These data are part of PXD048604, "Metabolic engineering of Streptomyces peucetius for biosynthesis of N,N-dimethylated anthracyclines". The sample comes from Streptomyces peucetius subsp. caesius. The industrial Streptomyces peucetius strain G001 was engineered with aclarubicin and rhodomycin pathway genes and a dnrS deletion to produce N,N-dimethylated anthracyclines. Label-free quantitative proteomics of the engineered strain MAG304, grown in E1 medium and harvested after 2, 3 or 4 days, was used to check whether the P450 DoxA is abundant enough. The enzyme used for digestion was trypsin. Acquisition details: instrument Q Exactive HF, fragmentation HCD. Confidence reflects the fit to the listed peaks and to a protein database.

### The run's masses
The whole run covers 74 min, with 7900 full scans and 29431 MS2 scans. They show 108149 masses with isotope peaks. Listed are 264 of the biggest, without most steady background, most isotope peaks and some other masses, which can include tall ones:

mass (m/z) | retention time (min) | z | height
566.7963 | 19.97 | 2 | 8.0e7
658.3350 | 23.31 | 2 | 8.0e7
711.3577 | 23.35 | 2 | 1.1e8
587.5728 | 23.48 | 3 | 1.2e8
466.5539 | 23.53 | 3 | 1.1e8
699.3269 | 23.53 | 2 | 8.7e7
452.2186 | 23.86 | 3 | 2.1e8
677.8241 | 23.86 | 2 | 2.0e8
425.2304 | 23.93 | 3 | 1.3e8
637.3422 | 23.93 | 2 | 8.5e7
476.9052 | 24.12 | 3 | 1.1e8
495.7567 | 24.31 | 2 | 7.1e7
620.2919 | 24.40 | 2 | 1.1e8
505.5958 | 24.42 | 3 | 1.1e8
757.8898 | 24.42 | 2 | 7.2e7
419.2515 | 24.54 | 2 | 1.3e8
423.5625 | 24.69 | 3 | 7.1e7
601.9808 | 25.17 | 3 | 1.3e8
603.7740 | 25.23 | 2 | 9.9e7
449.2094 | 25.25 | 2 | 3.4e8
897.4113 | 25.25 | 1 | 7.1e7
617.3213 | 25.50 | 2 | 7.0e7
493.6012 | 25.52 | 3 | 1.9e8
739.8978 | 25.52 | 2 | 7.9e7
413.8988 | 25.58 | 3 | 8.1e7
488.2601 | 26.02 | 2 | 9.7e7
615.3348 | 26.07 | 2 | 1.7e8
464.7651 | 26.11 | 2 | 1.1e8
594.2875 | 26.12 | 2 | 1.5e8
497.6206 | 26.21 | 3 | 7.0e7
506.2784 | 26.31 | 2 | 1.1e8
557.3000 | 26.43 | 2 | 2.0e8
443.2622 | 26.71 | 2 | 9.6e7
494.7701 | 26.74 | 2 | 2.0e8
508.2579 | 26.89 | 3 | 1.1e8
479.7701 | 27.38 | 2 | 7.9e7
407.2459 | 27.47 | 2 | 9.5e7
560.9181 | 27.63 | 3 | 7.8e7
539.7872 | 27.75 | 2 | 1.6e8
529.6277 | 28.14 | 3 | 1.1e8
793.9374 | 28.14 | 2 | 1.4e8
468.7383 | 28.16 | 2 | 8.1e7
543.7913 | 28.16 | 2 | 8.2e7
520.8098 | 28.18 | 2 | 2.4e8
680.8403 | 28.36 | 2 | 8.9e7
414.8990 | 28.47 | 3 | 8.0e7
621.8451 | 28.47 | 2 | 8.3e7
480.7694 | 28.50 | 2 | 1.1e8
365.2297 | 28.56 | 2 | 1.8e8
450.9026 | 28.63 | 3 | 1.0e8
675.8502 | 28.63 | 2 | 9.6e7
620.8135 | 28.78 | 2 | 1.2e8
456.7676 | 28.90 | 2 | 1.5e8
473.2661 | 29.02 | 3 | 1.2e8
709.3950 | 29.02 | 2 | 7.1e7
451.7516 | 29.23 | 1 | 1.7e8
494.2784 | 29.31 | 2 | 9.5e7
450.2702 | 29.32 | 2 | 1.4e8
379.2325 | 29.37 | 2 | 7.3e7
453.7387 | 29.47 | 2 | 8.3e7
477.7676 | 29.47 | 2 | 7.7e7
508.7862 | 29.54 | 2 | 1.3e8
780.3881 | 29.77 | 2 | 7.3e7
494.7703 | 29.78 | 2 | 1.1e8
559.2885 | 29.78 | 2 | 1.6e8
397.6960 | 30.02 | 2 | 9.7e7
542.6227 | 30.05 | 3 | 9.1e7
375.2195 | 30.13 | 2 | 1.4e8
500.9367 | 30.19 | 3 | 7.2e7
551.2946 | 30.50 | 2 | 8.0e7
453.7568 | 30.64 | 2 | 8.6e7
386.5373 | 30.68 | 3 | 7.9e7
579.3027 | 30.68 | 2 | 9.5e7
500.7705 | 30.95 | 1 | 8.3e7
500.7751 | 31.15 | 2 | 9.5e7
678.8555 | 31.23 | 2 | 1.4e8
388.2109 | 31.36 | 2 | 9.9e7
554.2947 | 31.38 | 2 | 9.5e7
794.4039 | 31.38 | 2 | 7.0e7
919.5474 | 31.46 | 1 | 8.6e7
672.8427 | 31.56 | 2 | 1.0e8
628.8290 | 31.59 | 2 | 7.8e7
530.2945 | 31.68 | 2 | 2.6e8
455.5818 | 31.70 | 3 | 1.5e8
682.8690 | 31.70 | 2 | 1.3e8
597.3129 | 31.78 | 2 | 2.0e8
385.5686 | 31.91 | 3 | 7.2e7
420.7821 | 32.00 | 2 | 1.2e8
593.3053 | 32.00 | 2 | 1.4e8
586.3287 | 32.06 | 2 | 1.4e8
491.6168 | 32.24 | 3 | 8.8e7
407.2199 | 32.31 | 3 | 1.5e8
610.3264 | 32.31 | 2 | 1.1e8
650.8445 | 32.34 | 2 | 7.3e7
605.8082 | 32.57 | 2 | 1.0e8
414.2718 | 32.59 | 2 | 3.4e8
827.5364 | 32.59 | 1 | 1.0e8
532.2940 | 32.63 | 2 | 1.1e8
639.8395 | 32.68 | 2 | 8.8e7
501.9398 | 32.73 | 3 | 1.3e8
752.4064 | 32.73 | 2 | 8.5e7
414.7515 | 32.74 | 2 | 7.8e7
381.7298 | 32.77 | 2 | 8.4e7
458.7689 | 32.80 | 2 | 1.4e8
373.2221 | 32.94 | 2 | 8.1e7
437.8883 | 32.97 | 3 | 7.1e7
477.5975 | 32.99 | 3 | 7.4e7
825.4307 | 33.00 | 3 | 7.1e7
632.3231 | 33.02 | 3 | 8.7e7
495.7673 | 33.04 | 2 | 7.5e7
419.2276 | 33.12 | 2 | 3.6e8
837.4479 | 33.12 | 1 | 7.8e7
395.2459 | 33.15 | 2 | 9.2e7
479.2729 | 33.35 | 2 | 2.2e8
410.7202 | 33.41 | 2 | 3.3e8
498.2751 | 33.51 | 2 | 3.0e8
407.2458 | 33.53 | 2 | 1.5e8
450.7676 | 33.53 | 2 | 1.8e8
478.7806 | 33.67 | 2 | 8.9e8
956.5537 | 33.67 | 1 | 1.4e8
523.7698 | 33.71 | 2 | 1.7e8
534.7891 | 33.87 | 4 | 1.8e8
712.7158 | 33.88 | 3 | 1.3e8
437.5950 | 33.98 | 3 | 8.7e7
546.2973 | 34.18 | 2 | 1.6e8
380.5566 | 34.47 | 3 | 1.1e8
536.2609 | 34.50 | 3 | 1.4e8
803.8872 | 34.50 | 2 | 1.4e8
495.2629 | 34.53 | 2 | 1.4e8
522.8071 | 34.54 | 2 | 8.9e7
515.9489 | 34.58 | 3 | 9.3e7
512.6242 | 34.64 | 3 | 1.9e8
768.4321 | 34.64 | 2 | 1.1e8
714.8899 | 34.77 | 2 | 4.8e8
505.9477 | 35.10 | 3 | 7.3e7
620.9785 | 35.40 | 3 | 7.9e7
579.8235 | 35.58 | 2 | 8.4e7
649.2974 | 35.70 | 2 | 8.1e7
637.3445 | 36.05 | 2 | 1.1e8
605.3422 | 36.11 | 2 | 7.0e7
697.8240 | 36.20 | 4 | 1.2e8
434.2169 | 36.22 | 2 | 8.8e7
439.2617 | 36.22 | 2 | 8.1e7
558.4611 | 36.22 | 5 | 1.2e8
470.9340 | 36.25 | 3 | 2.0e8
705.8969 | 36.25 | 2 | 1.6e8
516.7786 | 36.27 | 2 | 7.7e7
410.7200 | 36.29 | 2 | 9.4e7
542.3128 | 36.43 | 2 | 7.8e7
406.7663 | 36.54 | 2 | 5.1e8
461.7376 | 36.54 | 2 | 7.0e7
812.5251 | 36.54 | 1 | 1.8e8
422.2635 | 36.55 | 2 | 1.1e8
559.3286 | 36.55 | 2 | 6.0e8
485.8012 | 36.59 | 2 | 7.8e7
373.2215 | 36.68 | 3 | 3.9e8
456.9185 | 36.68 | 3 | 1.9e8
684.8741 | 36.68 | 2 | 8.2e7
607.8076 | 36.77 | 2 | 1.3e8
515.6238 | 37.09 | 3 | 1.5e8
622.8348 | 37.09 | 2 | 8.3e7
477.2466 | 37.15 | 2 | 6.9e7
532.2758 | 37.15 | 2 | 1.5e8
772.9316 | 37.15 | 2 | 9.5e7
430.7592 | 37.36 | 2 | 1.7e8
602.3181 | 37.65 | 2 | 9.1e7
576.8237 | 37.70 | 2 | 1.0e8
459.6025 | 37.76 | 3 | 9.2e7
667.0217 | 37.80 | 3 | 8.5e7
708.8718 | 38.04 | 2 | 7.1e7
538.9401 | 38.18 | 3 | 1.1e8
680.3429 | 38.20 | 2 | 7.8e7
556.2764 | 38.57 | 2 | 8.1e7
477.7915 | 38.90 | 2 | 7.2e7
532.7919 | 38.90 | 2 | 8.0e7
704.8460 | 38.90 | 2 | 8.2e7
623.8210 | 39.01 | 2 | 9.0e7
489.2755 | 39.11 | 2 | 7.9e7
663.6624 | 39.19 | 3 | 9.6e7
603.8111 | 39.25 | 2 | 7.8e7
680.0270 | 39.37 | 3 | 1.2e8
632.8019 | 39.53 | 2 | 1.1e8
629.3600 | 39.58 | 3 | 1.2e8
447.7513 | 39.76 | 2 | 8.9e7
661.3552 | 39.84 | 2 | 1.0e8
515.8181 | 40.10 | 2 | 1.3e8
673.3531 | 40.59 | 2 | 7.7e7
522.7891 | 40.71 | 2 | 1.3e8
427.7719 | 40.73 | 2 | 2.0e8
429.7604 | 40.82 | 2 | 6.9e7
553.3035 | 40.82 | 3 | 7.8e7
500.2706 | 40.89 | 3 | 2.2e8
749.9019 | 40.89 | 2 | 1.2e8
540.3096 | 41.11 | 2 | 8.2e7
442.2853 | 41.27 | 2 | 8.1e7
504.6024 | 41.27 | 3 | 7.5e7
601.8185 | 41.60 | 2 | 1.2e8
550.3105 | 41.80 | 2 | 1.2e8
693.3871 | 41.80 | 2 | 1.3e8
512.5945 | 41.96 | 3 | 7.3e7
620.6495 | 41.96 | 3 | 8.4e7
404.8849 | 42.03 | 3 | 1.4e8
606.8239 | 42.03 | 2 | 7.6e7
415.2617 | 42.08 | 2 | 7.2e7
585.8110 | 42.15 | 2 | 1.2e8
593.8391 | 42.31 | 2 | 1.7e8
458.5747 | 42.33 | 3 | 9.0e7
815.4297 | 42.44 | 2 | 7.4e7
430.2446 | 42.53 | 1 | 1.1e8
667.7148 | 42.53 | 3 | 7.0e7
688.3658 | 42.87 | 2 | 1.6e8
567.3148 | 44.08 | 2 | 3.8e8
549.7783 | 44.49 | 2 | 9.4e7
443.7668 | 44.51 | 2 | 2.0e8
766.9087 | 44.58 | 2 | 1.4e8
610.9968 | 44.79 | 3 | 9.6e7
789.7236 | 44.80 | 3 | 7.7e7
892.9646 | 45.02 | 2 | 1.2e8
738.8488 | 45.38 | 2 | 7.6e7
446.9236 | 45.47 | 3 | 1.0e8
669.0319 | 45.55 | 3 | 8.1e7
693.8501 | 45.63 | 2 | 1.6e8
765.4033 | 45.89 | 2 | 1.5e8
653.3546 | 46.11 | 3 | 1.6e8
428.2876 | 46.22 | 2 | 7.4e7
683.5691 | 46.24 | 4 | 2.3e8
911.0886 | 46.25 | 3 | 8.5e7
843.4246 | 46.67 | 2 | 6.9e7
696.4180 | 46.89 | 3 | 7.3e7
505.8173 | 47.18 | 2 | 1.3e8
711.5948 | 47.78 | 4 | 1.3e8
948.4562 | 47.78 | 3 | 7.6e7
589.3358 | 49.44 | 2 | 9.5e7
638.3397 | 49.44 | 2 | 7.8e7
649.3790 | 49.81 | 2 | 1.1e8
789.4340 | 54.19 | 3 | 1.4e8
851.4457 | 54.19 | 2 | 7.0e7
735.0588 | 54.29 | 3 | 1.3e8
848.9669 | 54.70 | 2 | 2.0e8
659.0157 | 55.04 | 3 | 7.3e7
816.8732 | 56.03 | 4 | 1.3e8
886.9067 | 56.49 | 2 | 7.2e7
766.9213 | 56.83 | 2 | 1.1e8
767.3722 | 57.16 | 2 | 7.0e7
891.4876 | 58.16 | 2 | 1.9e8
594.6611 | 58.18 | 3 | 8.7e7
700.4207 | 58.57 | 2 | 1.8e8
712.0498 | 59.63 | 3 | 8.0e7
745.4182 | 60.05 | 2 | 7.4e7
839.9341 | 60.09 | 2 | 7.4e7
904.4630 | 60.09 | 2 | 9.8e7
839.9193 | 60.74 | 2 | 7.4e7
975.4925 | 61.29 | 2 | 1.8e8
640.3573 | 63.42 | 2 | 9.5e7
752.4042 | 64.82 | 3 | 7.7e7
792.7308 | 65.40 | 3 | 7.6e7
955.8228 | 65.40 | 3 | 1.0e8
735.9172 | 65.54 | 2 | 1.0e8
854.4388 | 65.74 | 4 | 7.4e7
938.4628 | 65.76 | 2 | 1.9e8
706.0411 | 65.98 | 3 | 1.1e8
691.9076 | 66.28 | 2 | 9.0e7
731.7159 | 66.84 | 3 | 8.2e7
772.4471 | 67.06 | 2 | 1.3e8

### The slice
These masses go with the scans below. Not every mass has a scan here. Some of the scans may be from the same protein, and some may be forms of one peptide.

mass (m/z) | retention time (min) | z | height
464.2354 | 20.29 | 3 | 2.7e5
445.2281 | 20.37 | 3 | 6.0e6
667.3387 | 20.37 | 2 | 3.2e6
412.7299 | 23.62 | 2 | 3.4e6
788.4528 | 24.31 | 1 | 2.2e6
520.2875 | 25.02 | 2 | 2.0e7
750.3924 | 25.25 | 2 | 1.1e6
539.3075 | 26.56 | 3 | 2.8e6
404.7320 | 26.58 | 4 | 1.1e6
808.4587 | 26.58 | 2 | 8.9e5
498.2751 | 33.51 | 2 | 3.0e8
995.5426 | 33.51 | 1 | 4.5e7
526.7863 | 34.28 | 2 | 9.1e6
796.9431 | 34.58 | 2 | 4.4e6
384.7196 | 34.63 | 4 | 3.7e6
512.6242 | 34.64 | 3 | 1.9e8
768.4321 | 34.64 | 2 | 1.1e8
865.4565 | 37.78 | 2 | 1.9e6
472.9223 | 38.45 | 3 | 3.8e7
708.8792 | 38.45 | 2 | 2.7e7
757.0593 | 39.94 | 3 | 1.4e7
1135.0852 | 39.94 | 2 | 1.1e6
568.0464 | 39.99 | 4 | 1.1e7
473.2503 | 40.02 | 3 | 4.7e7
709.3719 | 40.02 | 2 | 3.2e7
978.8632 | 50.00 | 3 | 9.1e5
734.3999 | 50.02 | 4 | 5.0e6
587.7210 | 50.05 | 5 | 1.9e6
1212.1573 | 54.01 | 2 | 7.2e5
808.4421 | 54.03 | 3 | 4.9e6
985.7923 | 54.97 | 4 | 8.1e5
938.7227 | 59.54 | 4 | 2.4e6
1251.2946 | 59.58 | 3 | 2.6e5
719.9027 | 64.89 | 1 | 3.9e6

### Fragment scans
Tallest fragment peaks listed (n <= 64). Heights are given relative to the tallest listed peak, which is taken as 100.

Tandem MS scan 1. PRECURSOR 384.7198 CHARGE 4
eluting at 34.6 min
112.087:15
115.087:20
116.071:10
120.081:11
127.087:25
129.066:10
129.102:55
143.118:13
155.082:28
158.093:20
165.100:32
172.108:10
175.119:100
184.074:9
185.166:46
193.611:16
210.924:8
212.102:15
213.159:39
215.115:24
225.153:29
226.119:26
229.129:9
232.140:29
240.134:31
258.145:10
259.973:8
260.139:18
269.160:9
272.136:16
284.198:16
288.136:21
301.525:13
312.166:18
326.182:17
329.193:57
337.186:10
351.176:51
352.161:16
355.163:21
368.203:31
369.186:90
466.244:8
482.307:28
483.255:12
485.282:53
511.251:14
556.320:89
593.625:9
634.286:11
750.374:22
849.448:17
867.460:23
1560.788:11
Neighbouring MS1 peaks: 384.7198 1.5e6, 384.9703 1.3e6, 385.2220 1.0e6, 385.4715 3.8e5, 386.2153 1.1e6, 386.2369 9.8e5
Candidate: EKPQEGVVLAVGPGR [secure, 99%]
Protein: Co-chaperonin GroES (groES, A0ABY6IA13)
Ion assignments: {"immonium R-17": 112.087, "int(GP-28)": 127.087, "int(GP)": 155.082, "y1-17": 158.093, "y3(2+)": 165.100, "y1": 175.119, "int(VL-28)": 185.166, "y4(2+)": 193.611, "int(GPG)": 212.102, "int(VL)": 213.159, "y2-17": 215.115, "int(PQ)": 226.119, "y2": 232.140, "b2-18": 240.134, "b2": 258.145, "int(VLA)": 284.198, "y3-17": 312.166, "y3": 329.193, "b3-18": 337.186, "int(PQE)": 355.163, "y4-18": 368.203, "y4-17": 369.186, "b4": 483.255, "y5": 485.282, "int(PQEGV)": 511.251, "y6": 556.320, "b7-18": 750.374, "b8-18": 849.448, "b8": 867.460}

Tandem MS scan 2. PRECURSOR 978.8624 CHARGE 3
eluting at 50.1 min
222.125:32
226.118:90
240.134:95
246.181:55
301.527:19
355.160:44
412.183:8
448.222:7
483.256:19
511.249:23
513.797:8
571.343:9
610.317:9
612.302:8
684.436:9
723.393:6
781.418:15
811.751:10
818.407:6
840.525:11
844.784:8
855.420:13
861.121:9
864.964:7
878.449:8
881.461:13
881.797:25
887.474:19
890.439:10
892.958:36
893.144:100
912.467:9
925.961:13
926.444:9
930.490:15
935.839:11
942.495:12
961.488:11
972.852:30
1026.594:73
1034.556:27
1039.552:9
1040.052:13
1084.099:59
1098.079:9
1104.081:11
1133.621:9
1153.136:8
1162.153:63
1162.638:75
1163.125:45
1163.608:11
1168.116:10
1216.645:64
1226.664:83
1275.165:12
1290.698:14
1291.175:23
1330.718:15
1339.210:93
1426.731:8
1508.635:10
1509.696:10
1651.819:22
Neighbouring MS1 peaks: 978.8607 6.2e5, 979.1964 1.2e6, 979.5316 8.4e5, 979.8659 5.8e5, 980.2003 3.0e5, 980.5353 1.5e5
Candidate: EKPQEGVVLAVGPGRFEN(deam)GERLPLDVK [probable, 95%]
Protein: Co-chaperonin GroES (groES, A0ABY6IA13)
Ion assignments: {"int(PQ)": 226.118, "b2-18": 240.134, "y2": 246.181, "int(PQE)": 355.160, "int(PQEG)": 412.183, "b4": 483.256, "int(PQEGV)": 511.249, "y9(2+)": 513.797, "y5": 571.343, "int(PQEGVV)": 610.317, "b5": 612.302, "y6": 684.436, "y7": 840.525, "y16(2+)": 892.958, "y25(3+)": 893.144, "y17(2+)": 942.495, "parent-18(3+)": 972.852, "y9": 1026.594, "y19(2+)": 1034.556, "y20(2+)": 1084.099, "y21(2+)": 1133.621, "y22-18(2+)": 1153.136, "y22(2+)": 1162.153, "y23(2+)": 1226.664, "y24(2+)": 1290.698, "y25-17(2+)": 1330.718, "y25(2+)": 1339.210}

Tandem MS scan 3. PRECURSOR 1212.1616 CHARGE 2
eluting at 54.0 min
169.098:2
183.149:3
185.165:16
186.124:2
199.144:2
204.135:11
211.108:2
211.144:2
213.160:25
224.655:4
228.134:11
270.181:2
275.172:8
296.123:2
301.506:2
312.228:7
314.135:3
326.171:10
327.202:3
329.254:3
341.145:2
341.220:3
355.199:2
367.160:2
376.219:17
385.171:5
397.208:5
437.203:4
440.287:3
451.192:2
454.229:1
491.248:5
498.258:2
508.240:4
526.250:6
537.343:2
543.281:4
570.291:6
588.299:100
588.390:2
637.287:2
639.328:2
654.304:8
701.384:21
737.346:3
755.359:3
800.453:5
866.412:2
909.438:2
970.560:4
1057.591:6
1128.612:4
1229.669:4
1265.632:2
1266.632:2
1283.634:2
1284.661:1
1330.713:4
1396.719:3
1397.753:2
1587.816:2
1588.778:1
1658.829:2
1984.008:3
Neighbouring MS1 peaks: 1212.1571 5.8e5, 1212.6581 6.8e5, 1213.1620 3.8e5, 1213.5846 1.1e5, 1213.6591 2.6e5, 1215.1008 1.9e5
Candidate: unassigned

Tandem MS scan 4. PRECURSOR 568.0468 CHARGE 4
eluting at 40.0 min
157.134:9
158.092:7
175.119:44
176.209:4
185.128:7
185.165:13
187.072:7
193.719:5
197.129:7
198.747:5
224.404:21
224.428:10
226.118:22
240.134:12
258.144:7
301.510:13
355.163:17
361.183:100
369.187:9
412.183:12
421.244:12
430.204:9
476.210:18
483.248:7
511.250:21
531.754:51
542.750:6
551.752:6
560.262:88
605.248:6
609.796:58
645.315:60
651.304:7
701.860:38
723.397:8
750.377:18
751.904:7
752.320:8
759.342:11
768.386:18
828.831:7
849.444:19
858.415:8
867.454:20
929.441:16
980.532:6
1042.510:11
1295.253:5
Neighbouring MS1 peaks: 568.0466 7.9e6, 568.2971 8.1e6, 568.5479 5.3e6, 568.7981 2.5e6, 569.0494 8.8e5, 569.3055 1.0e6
Relative to scan 2, the neutral mass is about 665.41 Da lighter. Moved by the same mass, divided by the ion's charge: that scan's y7 to 175.119 (y1 here), y9 to 361.183 (y3 here), y16(2+) to 560.262 (y10(2+) here), y17(2+) to 609.796 (y11(2+) here), y19(2+) to 701.860 (y13(2+) here).
Candidate: EKPQEGVVLAVGPGRFEN(deam)GER [secure, 99%]
Protein: Co-chaperonin GroES (groES, A0ABY6IA13)
Ion assignments: {"int(LA-28)": 157.134, "y1-17": 158.092, "y1": 175.119, "int(LA)": 185.128, "int(EG)": 187.072, "int(PQ)": 226.118, "b2-18": 240.134, "b2": 258.144, "int(PQE)": 355.163, "y3": 361.183, "int(PQEG)": 412.183, "y4": 476.210, "int(PQEGV)": 511.250, "y9(2+)": 531.754, "y10-17(2+)": 551.752, "y10(2+)": 560.262, "y5": 605.248, "y11(2+)": 609.796, "y12(2+)": 645.315, "b6-18": 651.304, "y13(2+)": 701.860, "b7-18": 750.377, "y6": 752.320, "b7": 768.386, "b8-18": 849.444, "b8": 867.454, "b9": 980.532}

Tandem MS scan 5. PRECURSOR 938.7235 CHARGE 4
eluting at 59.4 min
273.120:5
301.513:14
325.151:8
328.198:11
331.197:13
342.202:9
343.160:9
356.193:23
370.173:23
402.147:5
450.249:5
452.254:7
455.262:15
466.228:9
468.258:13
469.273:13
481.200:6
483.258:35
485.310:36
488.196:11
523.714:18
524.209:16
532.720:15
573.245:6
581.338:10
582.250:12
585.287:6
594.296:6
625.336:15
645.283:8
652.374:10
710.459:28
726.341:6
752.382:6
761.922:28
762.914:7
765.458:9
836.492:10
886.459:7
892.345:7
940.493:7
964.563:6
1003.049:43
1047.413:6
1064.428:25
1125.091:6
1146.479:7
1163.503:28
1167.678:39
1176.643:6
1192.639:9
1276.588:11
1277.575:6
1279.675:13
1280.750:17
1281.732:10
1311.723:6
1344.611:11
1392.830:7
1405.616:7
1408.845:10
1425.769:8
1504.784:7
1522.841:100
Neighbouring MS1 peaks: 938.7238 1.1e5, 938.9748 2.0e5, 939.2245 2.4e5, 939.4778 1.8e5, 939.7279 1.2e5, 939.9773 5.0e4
Candidate: SC(cam)TAKDDNTAVIEVNEPSANLPGGFSLQALAIHSPK [probable, 90%]
Ion assignments: {"int(SAN)": 273.120, "int(EVN-18)": 325.151, "y3": 331.197, "int(VIE)": 342.202, "int(EVN)": 343.160, "int(PSAN)": 370.173, "b4-18": 402.147, "y4-18": 450.249, "y4": 468.258, "int(PSANL)": 483.258, "b9-18(2+)": 488.196, "b10-18(2+)": 523.714, "b10-17(2+)": 524.209, "b10(2+)": 532.720, "b11-18(2+)": 573.245, "y5": 581.338, "b11(2+)": 582.250, "y6": 652.374, "y15(2+)": 761.922, "y7": 765.458, "y8": 836.492, "b8": 892.345, "y9": 964.563, "y20(2+)": 1003.049, "b10-17": 1047.413, "b10": 1064.428, "b11-17": 1146.479, "b11": 1163.503, "b12": 1276.588, "y12": 1311.723, "b13": 1405.616, "y14": 1425.769, "y15": 1522.841}

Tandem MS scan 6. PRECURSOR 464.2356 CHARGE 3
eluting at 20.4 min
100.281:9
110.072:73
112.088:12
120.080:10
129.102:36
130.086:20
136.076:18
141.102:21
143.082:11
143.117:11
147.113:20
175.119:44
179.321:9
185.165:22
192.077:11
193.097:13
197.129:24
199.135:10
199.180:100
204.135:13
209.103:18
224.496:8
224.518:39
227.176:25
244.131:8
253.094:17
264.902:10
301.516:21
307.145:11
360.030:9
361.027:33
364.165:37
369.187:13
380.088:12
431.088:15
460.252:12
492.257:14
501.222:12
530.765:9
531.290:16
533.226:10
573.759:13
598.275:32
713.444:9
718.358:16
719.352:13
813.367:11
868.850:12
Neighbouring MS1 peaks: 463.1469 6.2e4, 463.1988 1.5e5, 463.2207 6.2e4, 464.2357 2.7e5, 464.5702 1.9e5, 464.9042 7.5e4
Candidate: LLVDHNTPH(cam)C(cam)K [favoured, 75%]
Ion assignments: {"immonium H": 110.072, "y1-18": 129.102, "y1-17": 130.086, "y1": 147.113, "a2": 199.180, "b2": 227.176, "y2": 307.145, "y3": 501.222, "y8(2+)": 533.226, "y9-18(2+)": 573.759, "y4": 598.275, "y6": 813.367}

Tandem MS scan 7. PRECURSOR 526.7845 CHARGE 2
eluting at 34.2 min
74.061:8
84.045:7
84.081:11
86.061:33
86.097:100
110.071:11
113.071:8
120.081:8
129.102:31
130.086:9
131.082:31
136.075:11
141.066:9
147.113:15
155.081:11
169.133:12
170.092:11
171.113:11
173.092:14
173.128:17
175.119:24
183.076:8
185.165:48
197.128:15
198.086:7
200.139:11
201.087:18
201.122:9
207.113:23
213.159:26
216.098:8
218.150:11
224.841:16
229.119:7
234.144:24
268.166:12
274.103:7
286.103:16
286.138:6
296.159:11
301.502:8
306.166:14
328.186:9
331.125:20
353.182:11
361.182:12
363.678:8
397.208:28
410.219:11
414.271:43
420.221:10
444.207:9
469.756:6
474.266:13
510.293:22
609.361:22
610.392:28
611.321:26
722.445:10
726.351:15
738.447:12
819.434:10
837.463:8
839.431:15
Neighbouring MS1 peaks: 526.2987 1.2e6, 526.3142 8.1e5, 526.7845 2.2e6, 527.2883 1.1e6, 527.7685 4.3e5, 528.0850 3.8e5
Candidate: (cam)-TGDIVLYSK [favoured, 75%]
Protein: Co-chaperonin GroES (groES, A0ABY6IA13), if the peptide is right
Ion assignments: {"immonium T": 74.061, "immonium K-17": 84.081, "immonium L/I": 86.097, "y1-18": 129.102, "y1-17": 130.086, "a1": 131.082, "immonium Y": 136.075, "y1": 147.113, "b2-18": 198.086, "b2": 216.098, "y2": 234.144, "int(GDI)": 286.138, "int(DIV)": 328.186, "b3": 331.125, "y3": 397.208, "b4": 444.207, "y4": 510.293, "y5": 609.361, "y6": 722.445, "y7": 837.463}

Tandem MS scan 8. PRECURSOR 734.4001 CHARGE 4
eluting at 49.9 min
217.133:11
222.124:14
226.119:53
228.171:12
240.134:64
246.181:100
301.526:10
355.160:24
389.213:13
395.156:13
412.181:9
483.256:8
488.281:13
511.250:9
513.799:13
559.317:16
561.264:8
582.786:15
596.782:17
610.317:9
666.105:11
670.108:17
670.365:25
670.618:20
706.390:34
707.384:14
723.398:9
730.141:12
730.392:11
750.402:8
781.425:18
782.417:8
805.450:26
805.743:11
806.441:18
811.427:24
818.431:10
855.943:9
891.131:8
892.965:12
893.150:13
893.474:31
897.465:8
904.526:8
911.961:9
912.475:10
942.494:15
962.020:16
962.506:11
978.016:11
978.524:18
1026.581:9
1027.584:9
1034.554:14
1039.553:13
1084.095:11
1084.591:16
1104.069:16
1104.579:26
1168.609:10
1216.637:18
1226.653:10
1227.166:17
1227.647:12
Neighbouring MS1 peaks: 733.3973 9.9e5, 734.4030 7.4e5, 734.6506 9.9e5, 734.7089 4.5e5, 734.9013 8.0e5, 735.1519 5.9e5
The same neutral mass as scan 2, at another charge and at about the same time. Recurring here: that scan's y9, y9(2+), y16(2+), y17(2+), y19(2+), y20(2+), y23(2+) and y25(3+).
Candidate: EKPQEGVVLAVGPGRFEN(deam)GERLPLDVK [probable, 85%]
Protein: Co-chaperonin GroES (groES, A0ABY6IA13)
Ion assignments: {"y2-18": 228.171, "b2-18": 240.134, "y2": 246.181, "int(PQE)": 355.160, "int(PQEG)": 412.181, "b4": 483.256, "int(PQEGV)": 511.250, "y9(2+)": 513.799, "int(PQEGVV)": 610.317, "y25(4+)": 670.108, "parent-17(4+)": 730.141, "parent-17(4+) isotope": 730.392, "y15-17(2+)": 855.943, "y16(2+)": 892.965, "y25(3+)": 893.150, "b17(2+)": 897.465, "y17(2+)": 942.494, "y18(2+)": 978.016, "y18(2+) isotope": 978.524, "y9": 1026.581, "y9 isotope": 1027.584, "y19(2+)": 1034.554, "y20(2+)": 1084.095, "y20(2+) isotope": 1084.591, "y23(2+)": 1226.653}

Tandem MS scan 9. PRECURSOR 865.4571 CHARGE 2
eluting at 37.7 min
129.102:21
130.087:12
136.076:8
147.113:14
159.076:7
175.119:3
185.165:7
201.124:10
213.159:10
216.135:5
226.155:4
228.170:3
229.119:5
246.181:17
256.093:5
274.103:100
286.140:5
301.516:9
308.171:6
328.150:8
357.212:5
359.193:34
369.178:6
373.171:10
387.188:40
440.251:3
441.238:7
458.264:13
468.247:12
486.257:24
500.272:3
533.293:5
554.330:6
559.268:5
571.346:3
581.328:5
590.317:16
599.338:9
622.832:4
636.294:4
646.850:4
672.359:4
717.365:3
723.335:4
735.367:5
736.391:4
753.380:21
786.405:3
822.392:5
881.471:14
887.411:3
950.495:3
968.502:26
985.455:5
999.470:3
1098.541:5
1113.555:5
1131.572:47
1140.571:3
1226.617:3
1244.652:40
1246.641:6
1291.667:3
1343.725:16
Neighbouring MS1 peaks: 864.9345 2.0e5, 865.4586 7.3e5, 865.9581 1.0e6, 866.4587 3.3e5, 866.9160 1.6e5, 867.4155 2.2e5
Candidate: TGDIVLYSKYGGTEVK [secure, 99%]
Protein: Co-chaperonin GroES (groES, A0ABY6IA13)
Ion assignments: {"y1-18": 129.102, "y1-17": 130.087, "immonium Y": 136.076, "y1": 147.113, "b2": 159.076, "int(IV-28)": 185.165, "int(DI-28)": 201.124, "int(IV)": 213.159, "int(SK)": 216.135, "y2-18": 228.170, "int(DI)": 229.119, "y2": 246.181, "b3-18": 256.093, "b3": 274.103, "int(GDI)": 286.140, "y3-18": 357.212, "a4": 359.193, "b4-18": 369.178, "b4": 387.188, "y8(2+)": 441.238, "y4-18": 458.264, "b5-18": 468.247, "b5": 486.257, "y5": 533.293, "a6": 571.346, "b6-18": 581.328, "y6": 590.317, "b6": 599.338, "y11(2+)": 622.832, "y12(2+)": 672.359, "y7-18": 735.367, "y7": 753.380, "y14(2+)": 786.405, "y8": 881.471, "y9-18": 950.495, "y9": 968.502, "y10-18": 1113.555, "y10": 1131.572, "y11": 1244.652, "y12": 1343.725}

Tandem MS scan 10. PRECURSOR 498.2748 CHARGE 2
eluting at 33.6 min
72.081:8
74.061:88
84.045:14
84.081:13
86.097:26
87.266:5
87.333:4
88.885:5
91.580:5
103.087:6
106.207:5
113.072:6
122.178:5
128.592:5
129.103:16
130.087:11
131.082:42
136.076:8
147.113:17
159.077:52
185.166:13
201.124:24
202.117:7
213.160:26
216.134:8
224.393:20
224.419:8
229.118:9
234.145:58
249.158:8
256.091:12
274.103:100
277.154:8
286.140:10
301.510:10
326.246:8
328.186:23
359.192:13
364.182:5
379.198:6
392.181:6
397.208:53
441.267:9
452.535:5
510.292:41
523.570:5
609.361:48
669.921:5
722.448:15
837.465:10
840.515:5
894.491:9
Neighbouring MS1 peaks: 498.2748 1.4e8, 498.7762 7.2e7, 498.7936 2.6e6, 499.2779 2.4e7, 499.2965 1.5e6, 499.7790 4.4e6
Relative to scan 9, this peptide measures about 734.36 Da lighter. Shared peaks include that scan's b2, b3 and y1. Moved by the same mass: scan 9's y9 to 234.145 (y2 here), y10 to 397.208 (y3 here), y11 to 510.292 (y4 here), y12 to 609.361 (y5 here).
Candidate: TGDIVLYSK [secure, 99%]
Protein: Co-chaperonin GroES (groES, A0ABY6IA13)
Ion assignments: {"immonium V": 72.081, "a1": 74.061, "immonium K-17": 84.081, "immonium L/I": 86.097, "y1-18": 129.103, "y1-17": 130.087, "a2": 131.082, "immonium Y": 136.076, "y1": 147.113, "b2": 159.077, "int(IV-28)": 185.166, "int(DI-28)": 201.124, "int(IV)": 213.160, "y2-18": 216.134, "int(DI)": 229.118, "y2": 234.145, "int(LY-28)": 249.158, "b3-18": 256.091, "b3": 274.103, "int(LY)": 277.154, "int(GDI)": 286.140, "int(IVL)": 326.246, "int(DIV)": 328.186, "y3-18": 379.198, "y3": 397.208, "int(DIVL)": 441.267, "y4": 510.292, "y5": 609.361, "y6": 722.448, "y7": 837.465, "y8": 894.491}

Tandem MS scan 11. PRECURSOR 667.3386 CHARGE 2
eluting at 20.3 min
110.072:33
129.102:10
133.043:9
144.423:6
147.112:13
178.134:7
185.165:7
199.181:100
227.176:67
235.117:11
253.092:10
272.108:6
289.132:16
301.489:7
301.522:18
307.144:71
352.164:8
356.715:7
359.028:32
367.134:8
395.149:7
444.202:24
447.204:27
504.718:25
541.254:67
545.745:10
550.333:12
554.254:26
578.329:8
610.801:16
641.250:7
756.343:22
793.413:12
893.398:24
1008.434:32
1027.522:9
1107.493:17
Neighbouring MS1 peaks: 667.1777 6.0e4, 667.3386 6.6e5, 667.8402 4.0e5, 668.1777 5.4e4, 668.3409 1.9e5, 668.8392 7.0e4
Candidate: LLVDHNTPHC(cam)K [secure, 99%]
Ion assignments: {"immonium H": 110.072, "y1-18": 129.102, "immonium C(cam)": 133.043, "y1": 147.112, "a2": 199.181, "b2": 227.176, "int(PH)": 235.117, "int(DH)": 253.092, "y2-18": 289.132, "y2": 307.144, "int(DHN)": 367.134, "int(PHC(cam))": 395.149, "y3": 444.202, "y7(2+)": 447.204, "y8(2+)": 504.718, "y4": 541.254, "y9-17(2+)": 545.745, "a5": 550.333, "y9(2+)": 554.254, "b5": 578.329, "y10(2+)": 610.801, "y6": 756.343, "b7": 793.413, "y7": 893.398, "y8": 1008.434, "b9": 1027.522, "y9": 1107.493}

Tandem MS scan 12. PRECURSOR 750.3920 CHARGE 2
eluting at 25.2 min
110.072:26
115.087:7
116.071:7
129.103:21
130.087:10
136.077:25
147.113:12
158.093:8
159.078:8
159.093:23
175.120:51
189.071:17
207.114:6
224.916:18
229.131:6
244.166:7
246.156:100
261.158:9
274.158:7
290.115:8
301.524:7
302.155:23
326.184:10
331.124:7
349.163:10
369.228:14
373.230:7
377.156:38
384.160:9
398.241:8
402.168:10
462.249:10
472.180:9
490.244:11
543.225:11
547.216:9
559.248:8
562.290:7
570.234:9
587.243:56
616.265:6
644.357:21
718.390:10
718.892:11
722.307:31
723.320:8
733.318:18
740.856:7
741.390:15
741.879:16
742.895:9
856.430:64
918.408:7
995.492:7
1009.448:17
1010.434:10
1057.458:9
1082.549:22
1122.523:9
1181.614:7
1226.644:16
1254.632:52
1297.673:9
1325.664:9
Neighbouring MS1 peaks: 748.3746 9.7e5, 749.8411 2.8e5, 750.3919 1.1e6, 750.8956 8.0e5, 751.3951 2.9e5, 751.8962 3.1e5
Candidate: MGIVSRPAGGGAAEAR [probable, 90%]
Ion assignments: {"y1-17": 158.093, "y1": 175.120, "b2": 189.071, "y2-17": 229.131, "y2": 246.156, "a3": 274.158, "b3": 302.155, "b6": 644.357, "parent-18(2+)": 741.390, "parent-17(2+)": 741.879, "y10": 856.430, "y12-17": 1082.549, "y13-17": 1181.614, "b14": 1254.632, "a15": 1297.673, "b15": 1325.664}

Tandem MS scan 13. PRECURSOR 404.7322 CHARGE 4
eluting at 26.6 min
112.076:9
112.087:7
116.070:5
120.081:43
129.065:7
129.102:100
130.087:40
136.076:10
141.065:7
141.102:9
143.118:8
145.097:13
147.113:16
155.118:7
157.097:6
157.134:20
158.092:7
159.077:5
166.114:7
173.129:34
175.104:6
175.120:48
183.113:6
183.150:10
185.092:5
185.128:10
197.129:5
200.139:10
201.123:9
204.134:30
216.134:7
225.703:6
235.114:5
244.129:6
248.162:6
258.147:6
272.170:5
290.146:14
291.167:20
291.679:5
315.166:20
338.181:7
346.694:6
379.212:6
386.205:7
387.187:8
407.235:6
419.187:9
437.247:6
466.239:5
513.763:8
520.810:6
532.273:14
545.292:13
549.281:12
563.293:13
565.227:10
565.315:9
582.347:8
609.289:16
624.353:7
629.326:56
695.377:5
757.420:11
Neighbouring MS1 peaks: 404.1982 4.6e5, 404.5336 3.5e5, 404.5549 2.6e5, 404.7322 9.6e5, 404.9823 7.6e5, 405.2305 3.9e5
Candidate: TTASSKVAIKPLEDR [secure, 99%]
Protein: Co-chaperonin GroES (groES, A0ABY6IA13)
Ion assignments: {"immonium R-17": 112.087, "y1-17": 158.092, "y1": 175.120, "b2-18": 185.092, "y2": 290.146, "y5(2+)": 315.166, "y6(2+)": 379.212, "y3": 419.187, "y9(2+)": 520.810, "y4": 532.273, "y5": 629.326, "y6": 757.420}

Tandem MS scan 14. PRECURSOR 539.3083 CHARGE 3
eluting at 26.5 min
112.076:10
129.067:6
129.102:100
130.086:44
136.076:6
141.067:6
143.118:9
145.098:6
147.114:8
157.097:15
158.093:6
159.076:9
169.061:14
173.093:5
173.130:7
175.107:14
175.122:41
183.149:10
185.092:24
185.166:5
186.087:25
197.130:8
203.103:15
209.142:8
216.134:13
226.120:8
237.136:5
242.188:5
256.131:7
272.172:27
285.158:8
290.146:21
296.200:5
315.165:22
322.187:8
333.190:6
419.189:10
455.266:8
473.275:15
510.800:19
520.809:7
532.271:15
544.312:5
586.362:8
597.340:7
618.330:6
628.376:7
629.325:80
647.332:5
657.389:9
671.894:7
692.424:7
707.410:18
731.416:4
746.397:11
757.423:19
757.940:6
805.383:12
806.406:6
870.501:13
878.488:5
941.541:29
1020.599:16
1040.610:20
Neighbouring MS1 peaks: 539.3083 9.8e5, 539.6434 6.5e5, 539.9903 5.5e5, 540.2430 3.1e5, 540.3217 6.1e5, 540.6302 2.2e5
Same neutral mass as scan 13, at another charge and at about the same time. The peaks in common include scan 13's y1, y2, y3, y4, y5, y5(2+), y6 and y9(2+).
Candidate: TTASSKVAIKPLEDR [secure, 99%]
Protein: Co-chaperonin GroES (groES, A0ABY6IA13)
Ion assignments: {"int(AS-18)": 141.067, "int(TA-28)": 145.098, "y1-17": 158.093, "int(AS)": 159.076, "int(TA)": 173.093, "a2": 175.107, "y1": 175.122, "b2-18": 185.092, "b2": 203.103, "int(SK)": 216.134, "int(IK)": 242.188, "b3-18": 256.131, "y2": 290.146, "y5(2+)": 315.165, "y3": 419.189, "y9(2+)": 520.809, "y4": 532.271, "y11(2+)": 628.376, "y5": 629.325, "y12(2+)": 671.894, "y13(2+)": 707.410, "b8": 746.397, "y6": 757.423, "y14(2+)": 757.940, "y7": 870.501, "y8": 941.541, "y9": 1040.610}

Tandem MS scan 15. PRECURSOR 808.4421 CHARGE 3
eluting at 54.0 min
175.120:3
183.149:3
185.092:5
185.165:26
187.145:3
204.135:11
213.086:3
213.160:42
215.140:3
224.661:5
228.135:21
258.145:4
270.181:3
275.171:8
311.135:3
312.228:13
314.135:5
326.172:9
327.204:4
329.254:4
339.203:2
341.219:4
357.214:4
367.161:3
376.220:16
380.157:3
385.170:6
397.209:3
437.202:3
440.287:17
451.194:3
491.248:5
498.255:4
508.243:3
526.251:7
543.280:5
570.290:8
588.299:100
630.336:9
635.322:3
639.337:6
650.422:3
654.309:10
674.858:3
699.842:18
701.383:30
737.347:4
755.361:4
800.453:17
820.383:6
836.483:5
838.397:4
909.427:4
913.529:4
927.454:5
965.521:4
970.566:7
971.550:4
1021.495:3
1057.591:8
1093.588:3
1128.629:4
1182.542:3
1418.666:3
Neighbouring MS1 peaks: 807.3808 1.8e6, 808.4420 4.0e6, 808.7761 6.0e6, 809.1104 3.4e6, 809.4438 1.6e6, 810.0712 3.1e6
Candidate: no confident match

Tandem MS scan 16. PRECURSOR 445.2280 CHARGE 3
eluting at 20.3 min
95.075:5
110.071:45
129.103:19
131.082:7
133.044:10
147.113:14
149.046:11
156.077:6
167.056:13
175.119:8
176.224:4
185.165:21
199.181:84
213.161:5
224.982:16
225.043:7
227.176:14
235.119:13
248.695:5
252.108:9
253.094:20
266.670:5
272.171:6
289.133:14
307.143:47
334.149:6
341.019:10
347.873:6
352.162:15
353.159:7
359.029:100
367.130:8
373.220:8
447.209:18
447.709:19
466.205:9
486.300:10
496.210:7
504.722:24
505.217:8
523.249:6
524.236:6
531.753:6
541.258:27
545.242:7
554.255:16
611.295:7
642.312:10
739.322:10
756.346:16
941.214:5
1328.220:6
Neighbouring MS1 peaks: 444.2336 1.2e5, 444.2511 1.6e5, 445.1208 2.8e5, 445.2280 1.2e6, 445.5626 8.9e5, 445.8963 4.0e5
Same neutral mass as scan 11, in a different charge state and at about the same time. Shared peaks include that scan's b2, y1, y2, y4, y6, y7(2+), y8(2+) and y9(2+).
Candidate: LLVDHNTPHC(cam)K [secure, 99%]
Ion assignments: {"immonium H": 110.071, "y1-18": 129.103, "immonium C(cam)": 133.044, "y1": 147.113, "int(LV-28)": 185.165, "a2": 199.181, "int(LV)": 213.161, "b2": 227.176, "int(PH)": 235.119, "int(HN)": 252.108, "int(DH)": 253.094, "y2-18": 289.133, "y2": 307.143, "int(VDH)": 352.162, "int(HNT)": 353.159, "y7(2+)": 447.209, "y7(2+) isotope": 447.709, "int(VDHN)": 466.205, "y8-17(2+)": 496.210, "y8(2+)": 504.722, "y4-18": 523.249, "y4-17": 524.236, "y4": 541.258, "y9-18(2+)": 545.242, "y9(2+)": 554.255, "y5": 642.312, "y6-17": 739.322, "y6": 756.346}

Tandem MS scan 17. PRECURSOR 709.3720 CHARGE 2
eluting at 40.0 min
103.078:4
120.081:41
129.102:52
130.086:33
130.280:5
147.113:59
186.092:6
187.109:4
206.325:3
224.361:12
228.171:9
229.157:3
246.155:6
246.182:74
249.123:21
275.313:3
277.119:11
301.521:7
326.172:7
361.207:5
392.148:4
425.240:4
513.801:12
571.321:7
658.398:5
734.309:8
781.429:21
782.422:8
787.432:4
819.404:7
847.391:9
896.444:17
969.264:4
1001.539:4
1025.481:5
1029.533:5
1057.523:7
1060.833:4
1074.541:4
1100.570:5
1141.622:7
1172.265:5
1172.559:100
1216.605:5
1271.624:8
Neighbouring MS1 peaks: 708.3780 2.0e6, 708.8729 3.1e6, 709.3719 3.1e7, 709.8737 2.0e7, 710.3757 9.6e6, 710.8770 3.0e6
Candidate: FEN(deam)GERLPLDVK [secure, 99%]
Protein: Co-chaperonin GroES (groES, A0ABY6IA13)
Ion assignments: {"immonium F": 120.081, "y1-18": 129.102, "y1-17": 130.086, "y1": 147.113, "y2-18": 228.171, "y2-17": 229.157, "y2": 246.182, "a2": 249.123, "b2": 277.119, "int(PLD)": 326.172, "y3": 361.207, "b3": 392.148, "int(PLDV)": 425.240, "y9(2+)": 513.801, "y10(2+)": 571.321, "b6": 734.309, "a7": 819.404, "b7": 847.391, "a9": 1029.533, "b9": 1057.523, "y10": 1141.622, "b10": 1172.559, "b11": 1271.624}

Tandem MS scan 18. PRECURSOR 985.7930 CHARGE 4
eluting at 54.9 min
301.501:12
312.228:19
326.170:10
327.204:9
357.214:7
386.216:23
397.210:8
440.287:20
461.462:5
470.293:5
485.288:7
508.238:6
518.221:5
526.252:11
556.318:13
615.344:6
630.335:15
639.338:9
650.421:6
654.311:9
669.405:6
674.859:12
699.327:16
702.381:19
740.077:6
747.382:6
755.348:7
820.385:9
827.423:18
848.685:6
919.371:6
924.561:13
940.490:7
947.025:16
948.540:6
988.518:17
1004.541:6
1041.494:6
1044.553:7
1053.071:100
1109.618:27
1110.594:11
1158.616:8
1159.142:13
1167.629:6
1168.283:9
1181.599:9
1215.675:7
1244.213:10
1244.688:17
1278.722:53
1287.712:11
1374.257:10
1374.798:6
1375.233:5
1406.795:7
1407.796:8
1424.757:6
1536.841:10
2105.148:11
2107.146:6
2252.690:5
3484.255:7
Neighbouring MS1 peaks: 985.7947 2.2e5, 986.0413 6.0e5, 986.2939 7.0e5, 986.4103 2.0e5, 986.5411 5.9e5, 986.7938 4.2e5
Candidate: IVVQPLDAEQTTASGLVIPDTAK(cam)EKPQEGVVLAVGPGR [outside chance, 25%] or IVVQPLDAEQTTASGLVIPDTAKEK(cam)PQEGVVLAVGPGR [outside chance, 10%] or IVVQPLDAEQTTASGLVIPDTAKE(cam)KPQEGVVLAVGPGR [outside chance, 5%]
Protein: Co-chaperonin GroES (groES, A0ABY6IA13), if the peptide is right
Ion assignments (best match): {"b3": 312.228, "int(PLD)": 326.170, "int(VVQ)": 327.204, "int(SGLV)": 357.214, "y4": 386.216, "int(PLDA)": 397.210, "b4": 440.287, "y5": 485.288, "int(PLDAE)": 526.252, "y6": 556.318, "b6": 650.421, "int(PLDAEQ)": 654.311, "y7": 669.405, "int(PDTAK(cam)E)": 699.327, "y20(3+)": 702.381, "y21(3+)": 740.077, "y10": 924.561, "y18(2+)": 947.025, "y19(2+)": 1004.541, "y20-17(2+)": 1044.553, "y20(2+)": 1053.071, "y21(2+)": 1109.618, "y22(2+)": 1159.142, "y34(3+)": 1167.629, "y23(2+)": 1215.675, "y24(2+)": 1244.213, "y13": 1278.722, "y25(2+)": 1287.712, "y14": 1406.795, "y14 isotope": 1407.796, "y20": 2105.148}

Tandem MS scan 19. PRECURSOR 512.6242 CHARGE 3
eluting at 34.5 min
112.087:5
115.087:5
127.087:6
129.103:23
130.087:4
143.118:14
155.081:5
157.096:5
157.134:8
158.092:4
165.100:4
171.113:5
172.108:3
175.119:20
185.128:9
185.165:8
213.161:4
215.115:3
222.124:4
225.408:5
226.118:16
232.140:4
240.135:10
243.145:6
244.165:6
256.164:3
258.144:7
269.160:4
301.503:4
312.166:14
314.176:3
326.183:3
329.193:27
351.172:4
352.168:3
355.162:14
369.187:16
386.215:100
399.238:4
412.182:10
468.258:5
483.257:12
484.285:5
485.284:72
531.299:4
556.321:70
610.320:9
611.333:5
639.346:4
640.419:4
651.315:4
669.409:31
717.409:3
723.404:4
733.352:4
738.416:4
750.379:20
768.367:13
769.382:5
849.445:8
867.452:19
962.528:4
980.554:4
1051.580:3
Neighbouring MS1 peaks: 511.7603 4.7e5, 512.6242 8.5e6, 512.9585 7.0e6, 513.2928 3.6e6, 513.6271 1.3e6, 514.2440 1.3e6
The same neutral mass as scan 1, at another charge and at about the same time. The peaks in common include that scan's b4, b8, y1, y2, y3, y3(2+), y5 and y6.
Candidate: EKPQEGVVLAVGPGR [secure, 99%]
Protein: Co-chaperonin GroES (groES, A0ABY6IA13)
Ion assignments: {"immonium R-17": 112.087, "int(GP-28)": 127.087, "int(GV-28)": 129.103, "int(AV-28)": 143.118, "int(GP)": 155.081, "int(GV)": 157.096, "int(LA-28)": 157.134, "y1-17": 158.092, "y3(2+)": 165.100, "int(AV)": 171.113, "y1": 175.119, "int(LA)": 185.128, "int(VL-28)": 185.165, "int(VL)": 213.161, "y2-17": 215.115, "int(PQ)": 226.118, "y2": 232.140, "b2-18": 240.135, "y5(2+)": 243.145, "int(GVV)": 256.164, "b2": 258.144, "y3-17": 312.166, "y3": 329.193, "int(PQE)": 355.162, "y4-17": 369.187, "y4": 386.215, "int(PQEG)": 412.182, "y5-17": 468.258, "b4": 483.257, "y5": 485.284, "y6": 556.321, "int(PQEGVV)": 610.320, "b6-18": 651.315, "y7": 669.409, "b7-18": 750.379, "b8-18": 849.445, "b8": 867.452, "b9-18": 962.528, "b9": 980.554, "b10": 1051.580}

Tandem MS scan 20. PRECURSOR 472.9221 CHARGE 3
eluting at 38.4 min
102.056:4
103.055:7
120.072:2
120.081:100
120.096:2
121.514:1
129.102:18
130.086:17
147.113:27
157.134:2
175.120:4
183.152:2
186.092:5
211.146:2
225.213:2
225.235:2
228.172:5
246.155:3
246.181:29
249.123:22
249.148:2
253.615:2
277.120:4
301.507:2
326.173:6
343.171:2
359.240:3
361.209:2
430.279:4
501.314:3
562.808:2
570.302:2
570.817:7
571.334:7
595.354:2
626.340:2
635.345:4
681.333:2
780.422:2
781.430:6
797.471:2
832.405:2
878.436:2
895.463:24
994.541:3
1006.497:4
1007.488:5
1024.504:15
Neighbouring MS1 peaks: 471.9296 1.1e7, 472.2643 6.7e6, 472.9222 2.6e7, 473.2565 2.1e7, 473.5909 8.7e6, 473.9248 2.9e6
Compared with scan 17, the neutral mass is about 0.98 Da lighter. Recurring here: that scan's b2, y1, y2 and y3. Moved by the same mass, divided by the ion's charge: scan 17's y10(2+) to 570.817.
Candidate: FENGERLPLDVK [secure, 99%]
Protein: Co-chaperonin GroES (groES, A0ABY6IA13)
Ion assignments: {"immonium E": 102.056, "immonium F": 120.081, "y1-18": 129.102, "y1-17": 130.086, "y1": 147.113, "int(LP)": 211.146, "y2-18": 228.172, "y2": 246.181, "a2": 249.123, "b2": 277.120, "int(PLD)": 326.173, "int(GER)": 343.171, "y3": 361.209, "y10(2+)": 570.817, "y11-18(2+)": 626.340, "y11(2+)": 635.345}

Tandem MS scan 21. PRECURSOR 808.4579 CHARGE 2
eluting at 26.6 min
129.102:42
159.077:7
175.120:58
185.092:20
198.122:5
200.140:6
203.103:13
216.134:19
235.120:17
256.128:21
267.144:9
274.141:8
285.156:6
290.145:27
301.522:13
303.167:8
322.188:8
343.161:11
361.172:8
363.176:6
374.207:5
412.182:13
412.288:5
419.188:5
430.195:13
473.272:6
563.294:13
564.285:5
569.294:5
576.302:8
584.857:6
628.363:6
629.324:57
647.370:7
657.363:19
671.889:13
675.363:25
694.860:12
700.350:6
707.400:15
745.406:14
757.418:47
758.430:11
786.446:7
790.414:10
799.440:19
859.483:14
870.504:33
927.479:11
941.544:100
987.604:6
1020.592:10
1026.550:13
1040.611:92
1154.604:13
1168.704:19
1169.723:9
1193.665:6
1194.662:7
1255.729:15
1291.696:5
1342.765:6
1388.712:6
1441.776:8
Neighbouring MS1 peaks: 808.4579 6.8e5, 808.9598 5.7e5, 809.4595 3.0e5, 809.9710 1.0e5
The same neutral mass as scan 13, in a different charge state and at about the same time. The peaks in common include scan 13's y1, y2, y3, y5 and y6.
Candidate: TTASSKVAIKPLEDR [secure, 99%]
Protein: Co-chaperonin GroES (groES, A0ABY6IA13)
Ion assignments: {"int(AS)": 159.077, "y1": 175.120, "b2-18": 185.092, "int(SK-18)": 198.122, "b2": 203.103, "int(SK)": 216.134, "b3-18": 256.128, "b3": 274.141, "int(SSK-18)": 285.156, "y2": 290.145, "int(SSK)": 303.167, "b4-18": 343.161, "b4": 361.172, "int(KVAI)": 412.288, "y3": 419.188, "b5-18": 430.195, "b6": 576.302, "y10(2+)": 584.857, "y11(2+)": 628.363, "y5": 629.324, "a7": 647.370, "b7-18": 657.363, "y12(2+)": 671.889, "b7": 675.363, "y13(2+)": 707.400, "y6": 757.418, "parent-18(2+)": 799.440, "b9": 859.483, "y7": 870.504, "y8": 941.544, "y9": 1040.611, "y10": 1168.704, "y11": 1255.729, "y12": 1342.765, "b14": 1441.776}

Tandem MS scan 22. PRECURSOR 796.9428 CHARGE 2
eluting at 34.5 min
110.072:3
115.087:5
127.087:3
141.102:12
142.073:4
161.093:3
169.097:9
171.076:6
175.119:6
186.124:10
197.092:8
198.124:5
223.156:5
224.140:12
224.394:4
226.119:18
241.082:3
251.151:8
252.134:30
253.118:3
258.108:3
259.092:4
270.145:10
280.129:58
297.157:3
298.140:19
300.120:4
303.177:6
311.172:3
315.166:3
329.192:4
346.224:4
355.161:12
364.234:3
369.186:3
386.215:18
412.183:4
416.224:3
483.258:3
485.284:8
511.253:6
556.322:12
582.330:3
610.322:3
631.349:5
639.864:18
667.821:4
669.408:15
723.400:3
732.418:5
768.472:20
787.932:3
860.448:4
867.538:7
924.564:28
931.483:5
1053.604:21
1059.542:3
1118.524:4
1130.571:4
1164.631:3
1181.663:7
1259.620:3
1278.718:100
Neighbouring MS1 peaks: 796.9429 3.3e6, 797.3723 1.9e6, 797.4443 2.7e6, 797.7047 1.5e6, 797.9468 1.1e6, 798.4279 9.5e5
Compared with scan 19, the neutral mass is about 57.02 Da heavier. The peaks in common include that scan's y1, y3, y4, y5, y6 and y7. Moved by the same mass: scan 19's b2 to 315.166.
Candidate: EK(cam)PQEGVVLAVGPGR [uncertain, 55%] or (cam)-EKPQEGVVLAVGPGR [outside chance, 20%]
Protein: Co-chaperonin GroES (groES, A0ABY6IA13), if the peptide is right
Ion assignments (best match): {"y1": 175.119, "int(PQ-28)": 198.124, "int(PQ)": 226.119, "int(QE)": 258.108, "b2-18": 297.157, "b2-17": 298.140, "int(VGPG)": 311.172, "b2": 315.166, "y3": 329.192, "int(PQE)": 355.161, "y4-17": 369.186, "y4": 386.215, "int(PQEG)": 412.183, "y5": 485.284, "int(PQEGV)": 511.253, "y6": 556.322, "y12-18(2+)": 582.330, "int(PQEGVV)": 610.322, "y13-17(2+)": 631.349, "y13(2+)": 639.864, "y7": 669.408, "y14(2+)": 732.418, "y8": 768.472, "parent-18(2+)": 787.932, "y9": 867.538, "y10": 924.564, "y11": 1053.604, "y12-17": 1164.631, "y12": 1181.663, "y13": 1278.718}

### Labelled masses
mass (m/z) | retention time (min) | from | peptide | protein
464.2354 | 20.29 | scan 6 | LLVDHNTPH(cam)C(cam)K (uncertain) | -
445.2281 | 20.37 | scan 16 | LLVDHNTPHC(cam)K | -
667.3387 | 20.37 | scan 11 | LLVDHNTPHC(cam)K | -
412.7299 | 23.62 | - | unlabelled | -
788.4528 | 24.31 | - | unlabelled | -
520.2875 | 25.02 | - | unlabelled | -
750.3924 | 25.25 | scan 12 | MGIVSRPAGGGAAEAR | -
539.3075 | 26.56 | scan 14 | TTASSKVAIKPLEDR | groES
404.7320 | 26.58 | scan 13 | TTASSKVAIKPLEDR | groES
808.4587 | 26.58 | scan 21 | TTASSKVAIKPLEDR | groES
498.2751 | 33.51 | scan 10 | TGDIVLYSK | groES
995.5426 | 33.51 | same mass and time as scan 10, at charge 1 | TGDIVLYSK | groES
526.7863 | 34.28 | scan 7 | (cam)-TGDIVLYSK (uncertain) | groES, if the peptide is right
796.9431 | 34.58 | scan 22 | EK(cam)PQEGVVLAVGPGR (uncertain) | groES, if the peptide is right
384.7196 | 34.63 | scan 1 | EKPQEGVVLAVGPGR | groES
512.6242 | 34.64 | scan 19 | EKPQEGVVLAVGPGR | groES
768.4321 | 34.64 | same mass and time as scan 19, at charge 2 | EKPQEGVVLAVGPGR | groES
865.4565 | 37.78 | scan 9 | TGDIVLYSKYGGTEVK | groES
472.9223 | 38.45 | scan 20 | FENGERLPLDVK | groES
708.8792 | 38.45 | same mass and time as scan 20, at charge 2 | FENGERLPLDVK | groES
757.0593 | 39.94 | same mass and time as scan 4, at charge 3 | EKPQEGVVLAVGPGRFEN(deam)GER | groES
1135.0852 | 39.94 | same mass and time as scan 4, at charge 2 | EKPQEGVVLAVGPGRFEN(deam)GER | groES
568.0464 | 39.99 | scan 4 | EKPQEGVVLAVGPGRFEN(deam)GER | groES
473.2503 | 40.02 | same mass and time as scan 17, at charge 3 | FEN(deam)GERLPLDVK | groES
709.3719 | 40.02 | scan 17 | FEN(deam)GERLPLDVK | groES
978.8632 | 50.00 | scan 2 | EKPQEGVVLAVGPGRFEN(deam)GERLPLDVK | groES
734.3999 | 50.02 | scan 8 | EKPQEGVVLAVGPGRFEN(deam)GERLPLDVK | groES
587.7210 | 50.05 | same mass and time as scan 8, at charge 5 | EKPQEGVVLAVGPGRFEN(deam)GERLPLDVK | groES
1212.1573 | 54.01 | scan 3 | unlabelled | -
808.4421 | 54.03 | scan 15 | unlabelled | -
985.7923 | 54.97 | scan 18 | IVVQPLDAEQTTASGLVIPDTAK(cam)EKPQEGVVLAVGPGR (only a guess) | groES, if the peptide is right
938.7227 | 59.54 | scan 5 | SC(cam)TAKDDNTAVIEVNEPSANLPGGFSLQALAIHSPK | -
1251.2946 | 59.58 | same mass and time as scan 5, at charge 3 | SC(cam)TAKDDNTAVIEVNEPSANLPGGFSLQALAIHSPK | -
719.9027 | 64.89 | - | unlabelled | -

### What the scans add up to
- Scans 1, 2, 4, 8, 9, 10, 13, 14, 17, 19, 20 and 21: 7 peptides of Co-chaperonin GroES (groES, A0ABY6IA13). These scans cover residues 2-16 and 40-82 of its 102 residues. Scans 7, 18 and 22 may belong here too.